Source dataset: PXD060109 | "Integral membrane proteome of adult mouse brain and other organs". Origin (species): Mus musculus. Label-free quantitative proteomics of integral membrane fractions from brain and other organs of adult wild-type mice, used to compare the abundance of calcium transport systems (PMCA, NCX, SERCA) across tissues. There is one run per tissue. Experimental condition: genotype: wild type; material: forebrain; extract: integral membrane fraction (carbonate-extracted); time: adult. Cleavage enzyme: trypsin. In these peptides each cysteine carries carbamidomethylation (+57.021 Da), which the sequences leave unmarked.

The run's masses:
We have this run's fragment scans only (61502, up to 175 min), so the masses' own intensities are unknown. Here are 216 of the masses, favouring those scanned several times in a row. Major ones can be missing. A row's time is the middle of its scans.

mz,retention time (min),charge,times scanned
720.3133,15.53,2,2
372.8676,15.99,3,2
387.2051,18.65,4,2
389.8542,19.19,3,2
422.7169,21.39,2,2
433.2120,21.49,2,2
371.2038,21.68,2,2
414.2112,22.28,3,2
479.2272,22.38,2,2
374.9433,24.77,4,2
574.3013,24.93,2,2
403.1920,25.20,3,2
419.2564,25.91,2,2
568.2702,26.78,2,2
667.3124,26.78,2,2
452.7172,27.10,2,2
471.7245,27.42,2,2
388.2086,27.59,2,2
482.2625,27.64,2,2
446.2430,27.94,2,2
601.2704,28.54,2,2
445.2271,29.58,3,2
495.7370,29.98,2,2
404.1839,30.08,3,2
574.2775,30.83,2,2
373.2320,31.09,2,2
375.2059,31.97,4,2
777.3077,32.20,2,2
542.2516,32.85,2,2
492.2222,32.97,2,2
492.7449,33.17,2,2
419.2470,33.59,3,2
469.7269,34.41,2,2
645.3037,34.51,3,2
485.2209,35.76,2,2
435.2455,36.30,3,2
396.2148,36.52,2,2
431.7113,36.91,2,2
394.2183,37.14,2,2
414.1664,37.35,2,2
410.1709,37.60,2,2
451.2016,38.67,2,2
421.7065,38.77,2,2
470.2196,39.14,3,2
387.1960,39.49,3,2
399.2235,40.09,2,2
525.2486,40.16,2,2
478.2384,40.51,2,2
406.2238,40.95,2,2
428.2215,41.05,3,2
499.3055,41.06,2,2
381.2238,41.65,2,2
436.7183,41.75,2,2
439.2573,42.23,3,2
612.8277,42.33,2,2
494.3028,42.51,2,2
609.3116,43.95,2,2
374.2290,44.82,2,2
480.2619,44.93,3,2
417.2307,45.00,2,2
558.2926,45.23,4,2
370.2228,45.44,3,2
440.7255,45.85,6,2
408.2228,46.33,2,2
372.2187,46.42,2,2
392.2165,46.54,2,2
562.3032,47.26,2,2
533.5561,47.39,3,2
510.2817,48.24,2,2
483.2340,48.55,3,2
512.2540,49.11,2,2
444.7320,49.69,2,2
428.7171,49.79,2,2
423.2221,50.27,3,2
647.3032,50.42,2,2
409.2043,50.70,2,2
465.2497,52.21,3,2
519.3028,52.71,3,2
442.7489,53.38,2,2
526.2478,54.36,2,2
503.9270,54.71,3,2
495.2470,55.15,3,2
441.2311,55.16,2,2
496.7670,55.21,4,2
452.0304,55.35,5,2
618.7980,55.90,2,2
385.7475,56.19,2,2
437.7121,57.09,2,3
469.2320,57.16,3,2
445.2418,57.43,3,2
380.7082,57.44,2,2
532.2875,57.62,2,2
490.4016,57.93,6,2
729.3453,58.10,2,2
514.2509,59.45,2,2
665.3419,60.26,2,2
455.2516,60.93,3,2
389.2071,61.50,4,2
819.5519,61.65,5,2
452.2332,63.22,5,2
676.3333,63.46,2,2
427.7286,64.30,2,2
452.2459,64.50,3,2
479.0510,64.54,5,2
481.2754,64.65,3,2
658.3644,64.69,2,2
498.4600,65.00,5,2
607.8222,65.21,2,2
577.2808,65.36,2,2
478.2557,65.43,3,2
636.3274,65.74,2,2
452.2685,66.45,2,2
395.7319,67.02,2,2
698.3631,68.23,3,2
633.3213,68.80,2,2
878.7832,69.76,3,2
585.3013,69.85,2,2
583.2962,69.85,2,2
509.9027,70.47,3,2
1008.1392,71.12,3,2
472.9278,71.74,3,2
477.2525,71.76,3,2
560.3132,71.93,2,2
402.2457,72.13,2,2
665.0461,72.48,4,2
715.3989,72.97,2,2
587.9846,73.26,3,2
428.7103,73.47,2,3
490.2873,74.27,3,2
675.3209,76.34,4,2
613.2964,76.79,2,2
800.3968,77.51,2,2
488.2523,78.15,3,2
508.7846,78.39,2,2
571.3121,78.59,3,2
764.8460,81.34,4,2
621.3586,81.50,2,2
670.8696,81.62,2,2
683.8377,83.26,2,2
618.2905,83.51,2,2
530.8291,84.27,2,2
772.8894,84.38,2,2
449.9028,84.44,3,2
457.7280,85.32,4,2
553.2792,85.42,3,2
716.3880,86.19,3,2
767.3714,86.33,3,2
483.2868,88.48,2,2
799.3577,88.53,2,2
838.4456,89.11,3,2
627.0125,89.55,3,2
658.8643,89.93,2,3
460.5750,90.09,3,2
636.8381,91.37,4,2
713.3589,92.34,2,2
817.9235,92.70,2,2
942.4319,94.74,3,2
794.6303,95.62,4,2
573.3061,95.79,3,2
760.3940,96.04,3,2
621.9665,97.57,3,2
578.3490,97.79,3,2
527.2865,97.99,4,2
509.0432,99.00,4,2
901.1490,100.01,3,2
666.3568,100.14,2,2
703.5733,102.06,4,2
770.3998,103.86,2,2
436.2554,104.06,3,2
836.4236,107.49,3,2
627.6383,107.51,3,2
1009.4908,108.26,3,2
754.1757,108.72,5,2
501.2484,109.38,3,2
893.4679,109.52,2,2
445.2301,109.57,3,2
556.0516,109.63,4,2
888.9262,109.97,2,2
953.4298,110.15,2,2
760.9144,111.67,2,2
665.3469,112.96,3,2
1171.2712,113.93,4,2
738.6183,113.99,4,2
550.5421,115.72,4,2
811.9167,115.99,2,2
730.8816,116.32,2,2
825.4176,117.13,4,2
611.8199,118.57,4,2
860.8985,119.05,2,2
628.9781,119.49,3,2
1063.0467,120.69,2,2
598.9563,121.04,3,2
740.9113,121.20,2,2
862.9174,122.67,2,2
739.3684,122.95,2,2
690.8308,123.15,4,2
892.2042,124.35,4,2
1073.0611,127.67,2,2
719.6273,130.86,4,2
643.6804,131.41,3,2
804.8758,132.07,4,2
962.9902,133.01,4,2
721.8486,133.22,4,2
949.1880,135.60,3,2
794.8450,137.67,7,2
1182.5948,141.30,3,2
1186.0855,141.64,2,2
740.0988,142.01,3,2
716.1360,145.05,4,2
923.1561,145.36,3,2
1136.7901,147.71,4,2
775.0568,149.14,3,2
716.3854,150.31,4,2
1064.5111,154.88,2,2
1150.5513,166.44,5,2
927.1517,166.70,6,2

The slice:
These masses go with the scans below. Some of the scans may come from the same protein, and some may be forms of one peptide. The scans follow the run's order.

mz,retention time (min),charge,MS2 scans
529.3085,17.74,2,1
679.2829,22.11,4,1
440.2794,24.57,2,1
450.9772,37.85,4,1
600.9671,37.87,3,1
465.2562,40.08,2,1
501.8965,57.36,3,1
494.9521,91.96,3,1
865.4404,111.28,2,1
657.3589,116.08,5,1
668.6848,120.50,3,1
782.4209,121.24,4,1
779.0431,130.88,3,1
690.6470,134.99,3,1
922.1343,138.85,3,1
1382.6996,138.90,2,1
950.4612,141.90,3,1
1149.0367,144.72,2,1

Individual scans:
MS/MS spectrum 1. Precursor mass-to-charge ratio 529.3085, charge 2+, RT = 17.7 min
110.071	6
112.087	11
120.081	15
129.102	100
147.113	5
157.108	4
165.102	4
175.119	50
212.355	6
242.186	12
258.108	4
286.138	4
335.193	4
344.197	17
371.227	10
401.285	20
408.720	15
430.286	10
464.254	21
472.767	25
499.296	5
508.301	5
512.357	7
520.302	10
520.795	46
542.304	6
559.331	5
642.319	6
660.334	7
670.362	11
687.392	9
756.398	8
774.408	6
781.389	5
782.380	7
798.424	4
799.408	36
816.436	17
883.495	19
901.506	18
First choice: LKEQEVRR
Reliability: 99%
Protein: NADH dehydrogenase [ubiquinone] 1 beta subcomplex subunit 5, mitochondrial (Ndufb5, Q9CQH3)
Annotated peaks: Imm-R-17 112.087, y1-18 157.108, y1 175.119, b2 242.186, internal EQ 258.108, y5-18(2+) 335.193, y5(2+) 344.197, b3 371.227, y6(2+) 408.720, y3 430.286, y7-17(2+) 464.254, y7(2+) 472.767, b4 499.296, prec-18(2+) 520.302, prec-17(2+) 520.795, y4-17 542.304, y4 559.331, y5-17 670.362, y5 687.392, y6-18 798.424, y6-17 799.408, y6 816.436, b7 883.495

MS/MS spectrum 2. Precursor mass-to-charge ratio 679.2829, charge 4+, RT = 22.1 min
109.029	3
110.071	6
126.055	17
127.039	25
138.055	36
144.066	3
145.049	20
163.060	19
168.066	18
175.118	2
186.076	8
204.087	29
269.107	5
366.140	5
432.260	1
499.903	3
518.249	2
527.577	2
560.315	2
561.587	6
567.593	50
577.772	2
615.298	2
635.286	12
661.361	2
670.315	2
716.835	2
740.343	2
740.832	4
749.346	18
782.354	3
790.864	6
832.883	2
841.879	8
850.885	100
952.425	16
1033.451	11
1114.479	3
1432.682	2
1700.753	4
First choice: HMNETSHTQGSLR plus an N-glycan near 1216 Da; its composition is open
Reliability: 90%
Protein: BDNF/NT-3 growth factors receptor (Ntrk2, P15209)
Annotated peaks: Imm-H 110.071, HexNAc fragment 138.055, HexNAc fragment 144.066, HexNAc-2H2O 168.066, y1 175.118, HexNAc-H2O 186.076, HexNAc 204.087, b2 269.107, HexHexNAc 366.140, y4 432.260, Y0(3+) 499.903, y5 560.315, Y1(3+) 567.593, y11(2+) 615.298, Y2(3+) 635.286, y6 661.361, Y0(2+) 749.346, Y1(2+) 850.885, Y2(2+) 952.425, Y3(2+) 1033.451, Y4(2+) 1114.479, Y1 1700.753

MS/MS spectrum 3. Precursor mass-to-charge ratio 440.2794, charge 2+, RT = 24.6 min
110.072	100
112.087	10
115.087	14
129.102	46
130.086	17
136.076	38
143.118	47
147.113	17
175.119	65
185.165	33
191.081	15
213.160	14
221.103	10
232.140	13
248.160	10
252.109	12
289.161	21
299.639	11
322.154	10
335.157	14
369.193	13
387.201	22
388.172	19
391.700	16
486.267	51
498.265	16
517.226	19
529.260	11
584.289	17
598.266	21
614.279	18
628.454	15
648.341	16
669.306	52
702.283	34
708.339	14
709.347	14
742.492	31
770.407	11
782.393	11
First choice: HNIVLKR
Reliability: 90%
Protein: BDNF/NT-3 growth factors receptor (Ntrk2, P15209)
Annotated peaks: Imm-H 110.072, Imm-R-17 112.087, y1 175.119, b2 252.109, y5 628.454, y6 742.492

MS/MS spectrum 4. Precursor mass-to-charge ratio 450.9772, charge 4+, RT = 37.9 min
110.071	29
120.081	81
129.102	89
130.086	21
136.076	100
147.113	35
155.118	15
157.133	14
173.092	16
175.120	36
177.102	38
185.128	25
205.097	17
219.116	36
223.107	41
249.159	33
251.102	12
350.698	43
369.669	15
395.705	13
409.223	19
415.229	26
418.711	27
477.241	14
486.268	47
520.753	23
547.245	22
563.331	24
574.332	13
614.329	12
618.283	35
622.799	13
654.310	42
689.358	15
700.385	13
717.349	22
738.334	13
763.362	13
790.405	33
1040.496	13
First choice: KTGQAAGFSYTDANKNK
Reliability: 99%
Protein: Cytochrome c, somatic (Cycs, P62897)
Annotated peaks: Imm-F 120.081, y1-18 129.102, y1-17 130.086, Imm-Y 136.076, y1 147.113, internal GF-28 177.102, internal GF 205.097, internal SY-28 223.107, internal SY 251.102, y7(2+) 395.705, b4 415.229, y8(2+) 477.241, b5 486.268, y9(2+) 520.753, y5 574.332, b7 614.329, y11(2+) 622.799, y6 689.358, y7 790.405, y9 1040.496

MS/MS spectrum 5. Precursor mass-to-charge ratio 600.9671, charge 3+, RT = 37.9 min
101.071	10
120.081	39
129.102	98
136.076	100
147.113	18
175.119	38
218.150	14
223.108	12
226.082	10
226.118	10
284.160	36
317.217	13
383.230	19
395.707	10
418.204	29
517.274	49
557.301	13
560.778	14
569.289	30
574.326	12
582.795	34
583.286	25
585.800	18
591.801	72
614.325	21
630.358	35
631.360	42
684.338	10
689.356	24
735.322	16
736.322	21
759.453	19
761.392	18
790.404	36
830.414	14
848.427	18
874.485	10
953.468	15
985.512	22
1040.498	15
Same neutral mass as scan 4, in a different charge state and at about the same time. Shared peaks include that scan's b7, y1, y5, y6, y7, y7(2+) and y9.
First choice: KTGQAAGFSYTDANKNK
Reliability: 99%
Protein: Cytochrome c, somatic (Cycs, P62897)
Annotated peaks: Imm-Q 101.071, Imm-F 120.081, y1-18 129.102, Imm-Y 136.076, y1 147.113, y7(2+) 395.707, b6 557.301, y5 574.326, b7 614.325, y6 689.356, b8 761.392, y7 790.404, b9-18 830.414, b9 848.427, y8 953.468, y9 1040.498

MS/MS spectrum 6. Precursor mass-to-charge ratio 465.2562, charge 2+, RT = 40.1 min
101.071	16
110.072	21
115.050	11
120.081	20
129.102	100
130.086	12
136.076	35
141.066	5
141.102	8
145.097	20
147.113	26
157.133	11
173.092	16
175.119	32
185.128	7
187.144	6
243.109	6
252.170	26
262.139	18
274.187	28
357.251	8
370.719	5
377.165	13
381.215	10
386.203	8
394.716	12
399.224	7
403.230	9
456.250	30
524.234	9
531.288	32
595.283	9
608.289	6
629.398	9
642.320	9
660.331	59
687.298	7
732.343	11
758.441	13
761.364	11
First choice: [+27.9949]-LKEQEVR
Reliability: 90%
Protein: NADH dehydrogenase [ubiquinone] 1 beta subcomplex subunit 5, mitochondrial (Ndufb5, Q9CQH3)
Annotated peaks: Imm-Q 101.071, y1 175.119, b2-18 252.170, y2 274.187, b3-18 381.215, y3-17 386.203, y6(2+) 394.716, b3 399.224, y3 403.230, prec-18(2+) 456.250, y4 531.288, y5-18 642.320, y5 660.331

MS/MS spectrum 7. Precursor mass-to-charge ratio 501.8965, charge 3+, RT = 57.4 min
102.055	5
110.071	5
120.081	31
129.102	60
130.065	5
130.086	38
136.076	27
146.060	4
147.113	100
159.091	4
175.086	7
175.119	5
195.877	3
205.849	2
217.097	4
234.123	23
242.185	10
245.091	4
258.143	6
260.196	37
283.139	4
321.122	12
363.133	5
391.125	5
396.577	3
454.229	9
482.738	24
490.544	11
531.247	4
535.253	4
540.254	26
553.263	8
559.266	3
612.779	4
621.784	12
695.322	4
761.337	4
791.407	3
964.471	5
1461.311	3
First choice: NFYDGPEKNYEK
Reliability: 99%
Protein: NADH dehydrogenase [ubiquinone] 1 beta subcomplex subunit 5, mitochondrial (Ndufb5, Q9CQH3)
Annotated peaks: Imm-E 102.055, Imm-F 120.081, y1-18 129.102, y1-17 130.086, Imm-Y 136.076, y1 147.113, a2 234.123, b2-17 245.091, y2-18 258.143, y7(2+) 454.229, y8(2+) 482.738, y9-18(2+) 531.247, y4-18 535.253, y9(2+) 540.254, y4 553.263, y10-18(2+) 612.779, y10(2+) 621.784, y11(2+) 695.322, y8 964.471

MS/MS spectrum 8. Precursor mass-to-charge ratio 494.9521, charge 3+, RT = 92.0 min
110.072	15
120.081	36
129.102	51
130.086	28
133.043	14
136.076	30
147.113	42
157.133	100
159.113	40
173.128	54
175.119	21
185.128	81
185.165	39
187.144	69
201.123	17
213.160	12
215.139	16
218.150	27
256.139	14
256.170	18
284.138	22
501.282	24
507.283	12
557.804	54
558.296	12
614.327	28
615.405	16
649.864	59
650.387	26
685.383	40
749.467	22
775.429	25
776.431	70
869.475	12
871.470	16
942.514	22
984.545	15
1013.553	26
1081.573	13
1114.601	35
First choice: LAALTAADRVPWAK
Reliability: 99%
Protein: Carnitine O-palmitoyltransferase 1, liver isoform (Cpt1a, P97742)
Annotated peaks: y1-18 129.102, y1-17 130.086, y1 147.113, a2 157.133, b2 185.128, internal LT-28 187.144, y2-17 201.123, internal LT 215.139, y2 218.150, internal PW 284.138, y4 501.282, y9(2+) 507.283, y10(2+) 557.804, y12(2+) 649.864, y13(2+) 685.383, y7 871.470, y8 942.514, y9 1013.553, y10 1114.601

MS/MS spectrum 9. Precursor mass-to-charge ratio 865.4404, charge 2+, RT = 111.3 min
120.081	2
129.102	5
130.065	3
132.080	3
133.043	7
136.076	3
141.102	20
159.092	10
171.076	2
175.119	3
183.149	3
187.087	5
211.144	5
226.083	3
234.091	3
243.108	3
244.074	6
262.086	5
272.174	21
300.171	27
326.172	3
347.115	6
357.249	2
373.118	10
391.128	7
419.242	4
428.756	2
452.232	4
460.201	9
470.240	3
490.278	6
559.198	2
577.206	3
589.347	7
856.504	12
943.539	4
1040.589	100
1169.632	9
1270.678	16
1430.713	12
First choice: IWCTEPSPGIVAFPR
Reliability: 99%
Protein: BDNF/NT-3 growth factors receptor (Ntrk2, P15209)
Annotated peaks: Imm-F 120.081, Imm-C(cam) 133.043, Imm-W 159.092, y1 175.119, internal CT-28 234.091, internal CT-18 244.074, internal CT 262.086, y2 272.174, b2 300.171, internal WC 347.115, internal CTE-18 373.118, internal CTE 391.128, y3 419.242, y8(2+) 428.756, b3 460.201, y4 490.278, internal WCTE 577.206, y5 589.347, y8 856.504, y9 943.539, y10 1040.589, y11 1169.632, y12 1270.678, y13 1430.713

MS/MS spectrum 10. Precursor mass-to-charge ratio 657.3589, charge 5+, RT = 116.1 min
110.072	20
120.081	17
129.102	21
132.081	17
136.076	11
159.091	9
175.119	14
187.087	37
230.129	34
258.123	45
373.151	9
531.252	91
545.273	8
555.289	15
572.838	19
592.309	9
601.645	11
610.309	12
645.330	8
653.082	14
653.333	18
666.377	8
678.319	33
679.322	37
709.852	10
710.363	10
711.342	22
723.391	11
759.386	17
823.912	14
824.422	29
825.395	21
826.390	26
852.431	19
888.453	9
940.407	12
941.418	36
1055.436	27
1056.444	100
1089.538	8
First choice: IPVIENPQYFGITNSQLKPDTFVQHIKR
Reliability: 60%
Alternatives: something else (40%)
Protein: BDNF/NT-3 growth factors receptor (Ntrk2, P15209), if the peptide is right
Annotated peaks: Imm-H 110.072, Imm-F 120.081, Imm-Y 136.076, y1 175.119, b6 666.377
Probably co-isolated: AWDDFFPGSDR, 2+, precursor 656.78. Ions: b2 258.123, b3 373.151, y5 531.252, y6 678.319, y7 825.395, y9 1055.436

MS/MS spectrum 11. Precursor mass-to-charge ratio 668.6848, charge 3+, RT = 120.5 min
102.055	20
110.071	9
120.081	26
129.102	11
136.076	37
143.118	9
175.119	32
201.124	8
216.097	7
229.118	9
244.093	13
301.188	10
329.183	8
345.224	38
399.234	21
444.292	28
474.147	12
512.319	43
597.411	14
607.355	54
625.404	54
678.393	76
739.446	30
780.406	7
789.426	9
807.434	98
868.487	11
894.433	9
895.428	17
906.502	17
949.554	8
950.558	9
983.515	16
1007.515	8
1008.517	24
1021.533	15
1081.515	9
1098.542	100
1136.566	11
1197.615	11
First choice: RLEIINEDDVEAYVGLR
Reliability: 99%
Protein: BDNF/NT-3 growth factors receptor (Ntrk2, P15209)
Annotated peaks: Imm-E 102.055, Imm-Y 136.076, y1 175.119, internal VE-28 201.124, internal VE 229.118, internal NE 244.093, y3 345.224, b3 399.234, y4 444.292, internal NEDD 474.147, b4 512.319, a5 597.411, y5 607.355, b5 625.404, y6 678.393, b6 739.446, y7-18 789.426, y7 807.434, b7 868.487, y8 906.502, b8 983.515, y9 1021.533, b9-17 1081.515, b9 1098.542, y10 1136.566, b10 1197.615
Probably co-isolated: ASGIIDTLFQDR, 2+, precursor 668.35. Ions: b3 216.097, b4 329.183, y7 894.433, y8 1007.515

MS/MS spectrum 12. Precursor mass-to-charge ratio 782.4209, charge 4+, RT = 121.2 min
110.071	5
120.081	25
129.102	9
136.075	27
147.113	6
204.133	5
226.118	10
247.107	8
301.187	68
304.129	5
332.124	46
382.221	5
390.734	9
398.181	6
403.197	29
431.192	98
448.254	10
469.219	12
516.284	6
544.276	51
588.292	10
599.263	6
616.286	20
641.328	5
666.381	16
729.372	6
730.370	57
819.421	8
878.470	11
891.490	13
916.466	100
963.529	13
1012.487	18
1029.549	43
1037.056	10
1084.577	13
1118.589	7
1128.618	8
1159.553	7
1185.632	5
First choice: IPVIENPQYFGITNSQLKPDTFVQHIK
Reliability: 90%
Protein: BDNF/NT-3 growth factors receptor (Ntrk2, P15209)
Annotated peaks: Imm-H 110.071, Imm-F 120.081, y1-18 129.102, Imm-Y 136.075, y1 147.113, b6 666.381, y15(2+) 878.470, b8 891.490, y17(2+) 963.529, y18(2+) 1037.056, y9 1084.577, y19(2+) 1118.589

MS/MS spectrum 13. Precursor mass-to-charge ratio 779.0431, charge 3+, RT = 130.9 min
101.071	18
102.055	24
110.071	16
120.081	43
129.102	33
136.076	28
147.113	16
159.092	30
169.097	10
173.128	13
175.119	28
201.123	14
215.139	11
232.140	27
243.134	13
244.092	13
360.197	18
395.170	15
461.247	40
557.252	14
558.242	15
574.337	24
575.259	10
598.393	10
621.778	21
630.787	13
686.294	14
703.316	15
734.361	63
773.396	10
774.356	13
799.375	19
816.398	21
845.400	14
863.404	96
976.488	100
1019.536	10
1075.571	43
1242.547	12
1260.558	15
First choice: QPWYQLSNNEVIECITQGR
Reliability: 99%
Protein: BDNF/NT-3 growth factors receptor (Ntrk2, P15209)
Annotated peaks: a1 101.071, Imm-E 102.055, Imm-Y 136.076, Imm-W 159.092, internal LS-28 173.128, y1 175.119, internal LS 201.123, internal IT 215.139, y2 232.140, internal IE 243.134, internal NE 244.092, y3 360.197, b3-17 395.170, y4 461.247, b4-18 557.252, b4-17 558.242, y5 574.337, b4 575.259, b5-17 686.294, b5 703.316, y6 734.361, b6-17 799.375, b6 816.398, y7-18 845.400, y7 863.404, y8 976.488, y9 1075.571, b10-18 1242.547, b10 1260.558

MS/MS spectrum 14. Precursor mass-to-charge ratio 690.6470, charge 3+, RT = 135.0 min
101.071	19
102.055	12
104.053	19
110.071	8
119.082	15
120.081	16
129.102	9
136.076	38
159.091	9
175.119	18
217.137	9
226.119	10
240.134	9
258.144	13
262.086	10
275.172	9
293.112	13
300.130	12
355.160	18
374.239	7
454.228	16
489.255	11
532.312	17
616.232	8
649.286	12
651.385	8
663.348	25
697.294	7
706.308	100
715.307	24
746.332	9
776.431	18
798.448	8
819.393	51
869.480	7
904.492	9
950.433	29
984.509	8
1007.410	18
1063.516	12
First choice: TCPQEVYELMLGCWQR
Reliability: 99%
Protein: BDNF/NT-3 growth factors receptor (Ntrk2, P15209)
Annotated peaks: Imm-Q 101.071, Imm-E 102.055, Imm-M 104.053, Imm-Y 136.076, Imm-W 159.091, y1 175.119, internal PQ 226.119, b2 262.086, internal YE 293.112, internal PQE 355.160, internal PQEV 454.228, y3 489.255, y4 649.286, b6-18 697.294, y5 706.308, b6 715.307, internal PQEVYE 746.332, y6 819.393, y7 950.433, b8 1007.410, y8 1063.516

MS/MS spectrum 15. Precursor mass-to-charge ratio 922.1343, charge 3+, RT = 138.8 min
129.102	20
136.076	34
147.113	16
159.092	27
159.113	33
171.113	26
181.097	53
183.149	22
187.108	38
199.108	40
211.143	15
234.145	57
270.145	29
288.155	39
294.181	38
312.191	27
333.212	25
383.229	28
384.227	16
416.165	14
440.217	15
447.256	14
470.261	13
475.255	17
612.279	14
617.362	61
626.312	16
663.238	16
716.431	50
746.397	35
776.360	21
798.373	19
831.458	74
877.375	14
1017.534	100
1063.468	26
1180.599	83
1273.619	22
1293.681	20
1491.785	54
First choice: SVTLSCSVGGDPLPTLYWDVGNLVSK
Reliability: 99%
Protein: BDNF/NT-3 growth factors receptor (Ntrk2, P15209)
Annotated peaks: y1-18 129.102, Imm-Y 136.076, y1 147.113, Imm-W 159.092, a2 159.113, internal PT-28 171.113, internal PT-18 181.097, internal PL-28 183.149, b2 187.108, internal PT 199.108, internal PL 211.143, y2 234.145, b3-18 270.145, b3 288.155, internal LPT-18 294.181, internal LPT 312.191, y3 333.212, b4-18 383.229, internal VGNL 384.227, b5-18 470.261, internal PTLY 475.255, y6 617.362, y7 716.431, y13(2+) 746.397, internal PTLYWD 776.360, y8 831.458, y9 1017.534, b11 1063.468, y10 1180.599, b13 1273.619, y11 1293.681, y13 1491.785

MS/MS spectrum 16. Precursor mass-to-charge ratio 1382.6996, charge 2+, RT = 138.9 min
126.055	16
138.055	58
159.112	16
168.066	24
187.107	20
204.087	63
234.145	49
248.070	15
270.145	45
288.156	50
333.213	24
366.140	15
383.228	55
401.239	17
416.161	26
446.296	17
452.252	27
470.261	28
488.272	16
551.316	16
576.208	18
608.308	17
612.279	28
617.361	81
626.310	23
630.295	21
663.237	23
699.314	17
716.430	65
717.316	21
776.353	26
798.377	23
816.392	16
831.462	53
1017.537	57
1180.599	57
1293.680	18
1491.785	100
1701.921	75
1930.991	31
The same neutral mass as scan 15, in a different charge state and at about the same time. The peaks in common include scan 15's y3, y6, y7, y8, y9, y10, y11 and y13.
First choice: SVTLSCSVGGDPLPTLYWDVGNLVSK
Reliability: 99%
Protein: BDNF/NT-3 growth factors receptor (Ntrk2, P15209)
Annotated peaks: a2 159.112, b2 187.107, y2 234.145, internal SC 248.070, b3-18 270.145, b3 288.156, y3 333.213, b4-18 383.228, b4 401.239, y4 446.296, b5-18 470.261, b5 488.272, y6 617.361, b6-18 630.295, y7 716.430, b8-18 816.392, y8 831.462, y9 1017.537, y10 1180.599, y11 1293.680, y13 1491.785, y15 1701.921, y18 1930.991

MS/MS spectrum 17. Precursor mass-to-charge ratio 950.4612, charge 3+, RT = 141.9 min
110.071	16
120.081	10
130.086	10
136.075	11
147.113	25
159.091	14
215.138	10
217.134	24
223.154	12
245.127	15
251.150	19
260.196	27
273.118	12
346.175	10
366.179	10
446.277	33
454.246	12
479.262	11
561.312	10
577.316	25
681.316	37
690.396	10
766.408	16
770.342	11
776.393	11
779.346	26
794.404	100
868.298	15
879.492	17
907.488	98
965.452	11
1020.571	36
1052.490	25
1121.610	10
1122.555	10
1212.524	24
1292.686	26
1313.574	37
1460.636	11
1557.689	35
First choice: HLDLSDLILTGNPFTCSCDIMWLK
Reliability: 99%
Protein: BDNF/NT-3 growth factors receptor (Ntrk2, P15209)
Annotated peaks: Imm-H 110.071, Imm-F 120.081, y1-17 130.086, y1 147.113, Imm-W 159.091, internal LT 215.138, internal PF-28 217.134, a2 223.154, internal PF 245.127, b2 251.150, y2 260.196, internal TGN 273.118, internal PFT 346.175, b3 366.179, y3 446.277, b8(2+) 454.246, b4 479.262, b10(2+) 561.312, y4 577.316, b6 681.316, y5 690.396, a7 766.408, y12-18(2+) 770.342, b7-18 776.393, y12(2+) 779.346, b7 794.404, a8 879.492, b8 907.488, y7 965.452, b9 1020.571, y8 1052.490, b10 1121.610, y9 1212.524, b12 1292.686, y10 1313.574, y11 1460.636, y12 1557.689

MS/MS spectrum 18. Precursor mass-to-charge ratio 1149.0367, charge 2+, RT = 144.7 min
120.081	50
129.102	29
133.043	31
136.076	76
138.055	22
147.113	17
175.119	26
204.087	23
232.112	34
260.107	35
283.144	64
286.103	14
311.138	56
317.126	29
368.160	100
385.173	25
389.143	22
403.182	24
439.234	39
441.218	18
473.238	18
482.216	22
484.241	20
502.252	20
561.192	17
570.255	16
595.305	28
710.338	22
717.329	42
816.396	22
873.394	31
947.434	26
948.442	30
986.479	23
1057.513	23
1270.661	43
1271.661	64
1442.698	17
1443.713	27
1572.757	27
First choice: FYGVCVEGDPLIMVFEYMK
Reliability: 99%
Protein: BDNF/NT-3 growth factors receptor (Ntrk2, P15209)
Annotated peaks: Imm-F 120.081, y1-18 129.102, Imm-C(cam) 133.043, Imm-Y 136.076, y1 147.113, internal VC-28 232.112, internal VC 260.107, a2 283.144, b2 311.138, internal GVC 317.126, b3 368.160, y3 441.218, y4 570.255, y5 717.329, y6 816.396, y7 947.434, y7 M+1 948.442, y10 1270.661, y10 M+1 1271.661, y12 1442.698, y12 M+1 1443.713

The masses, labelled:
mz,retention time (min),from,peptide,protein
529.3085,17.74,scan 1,LKEQEVRR,Ndufb5
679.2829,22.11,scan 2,"HMNETSHTQGSLR, glycosylated (about 1216 Da of glycan, composition uncertain)",Ntrk2
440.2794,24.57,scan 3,HNIVLKR,Ntrk2
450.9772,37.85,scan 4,KTGQAAGFSYTDANKNK,Cycs
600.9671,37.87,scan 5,KTGQAAGFSYTDANKNK,Cycs
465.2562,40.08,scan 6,[+27.9949]-LKEQEVR,Ndufb5
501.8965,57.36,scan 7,NFYDGPEKNYEK,Ndufb5
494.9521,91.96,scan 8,LAALTAADRVPWAK,Cpt1a
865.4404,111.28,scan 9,IWCTEPSPGIVAFPR,Ntrk2
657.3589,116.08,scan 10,IPVIENPQYFGITNSQLKPDTFVQHIKR (uncertain),"Ntrk2, if the peptide is right"
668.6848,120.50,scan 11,RLEIINEDDVEAYVGLR,Ntrk2
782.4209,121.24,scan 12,IPVIENPQYFGITNSQLKPDTFVQHIK,Ntrk2
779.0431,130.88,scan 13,QPWYQLSNNEVIECITQGR,Ntrk2
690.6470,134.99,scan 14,TCPQEVYELMLGCWQR,Ntrk2
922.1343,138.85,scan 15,SVTLSCSVGGDPLPTLYWDVGNLVSK,Ntrk2
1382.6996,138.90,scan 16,SVTLSCSVGGDPLPTLYWDVGNLVSK,Ntrk2
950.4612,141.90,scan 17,HLDLSDLILTGNPFTCSCDIMWLK,Ntrk2
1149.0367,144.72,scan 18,FYGVCVEGDPLIMVFEYMK,Ntrk2

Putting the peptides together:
- Scans 1, 6 and 7: 3 peptides of NADH dehydrogenase [ubiquinone] 1 beta subcomplex subunit 5, mitochondrial (Ndufb5, Q9CQH3). These scans cover residues 124-135 and 151-158 of its 189 residues.
- Scans 2, 3, 9, 11, 12, 13, 14, 15, 16, 17 and 18: 10 peptides of BDNF/NT-3 growth factors receptor (Ntrk2, P15209). These scans cover residues 43-57, 78-94, 137-160, 213-251, 507-533, 535-541, 602-620, 751-769 and 776-791 of its 821 residues. Scan 10 may belong here too.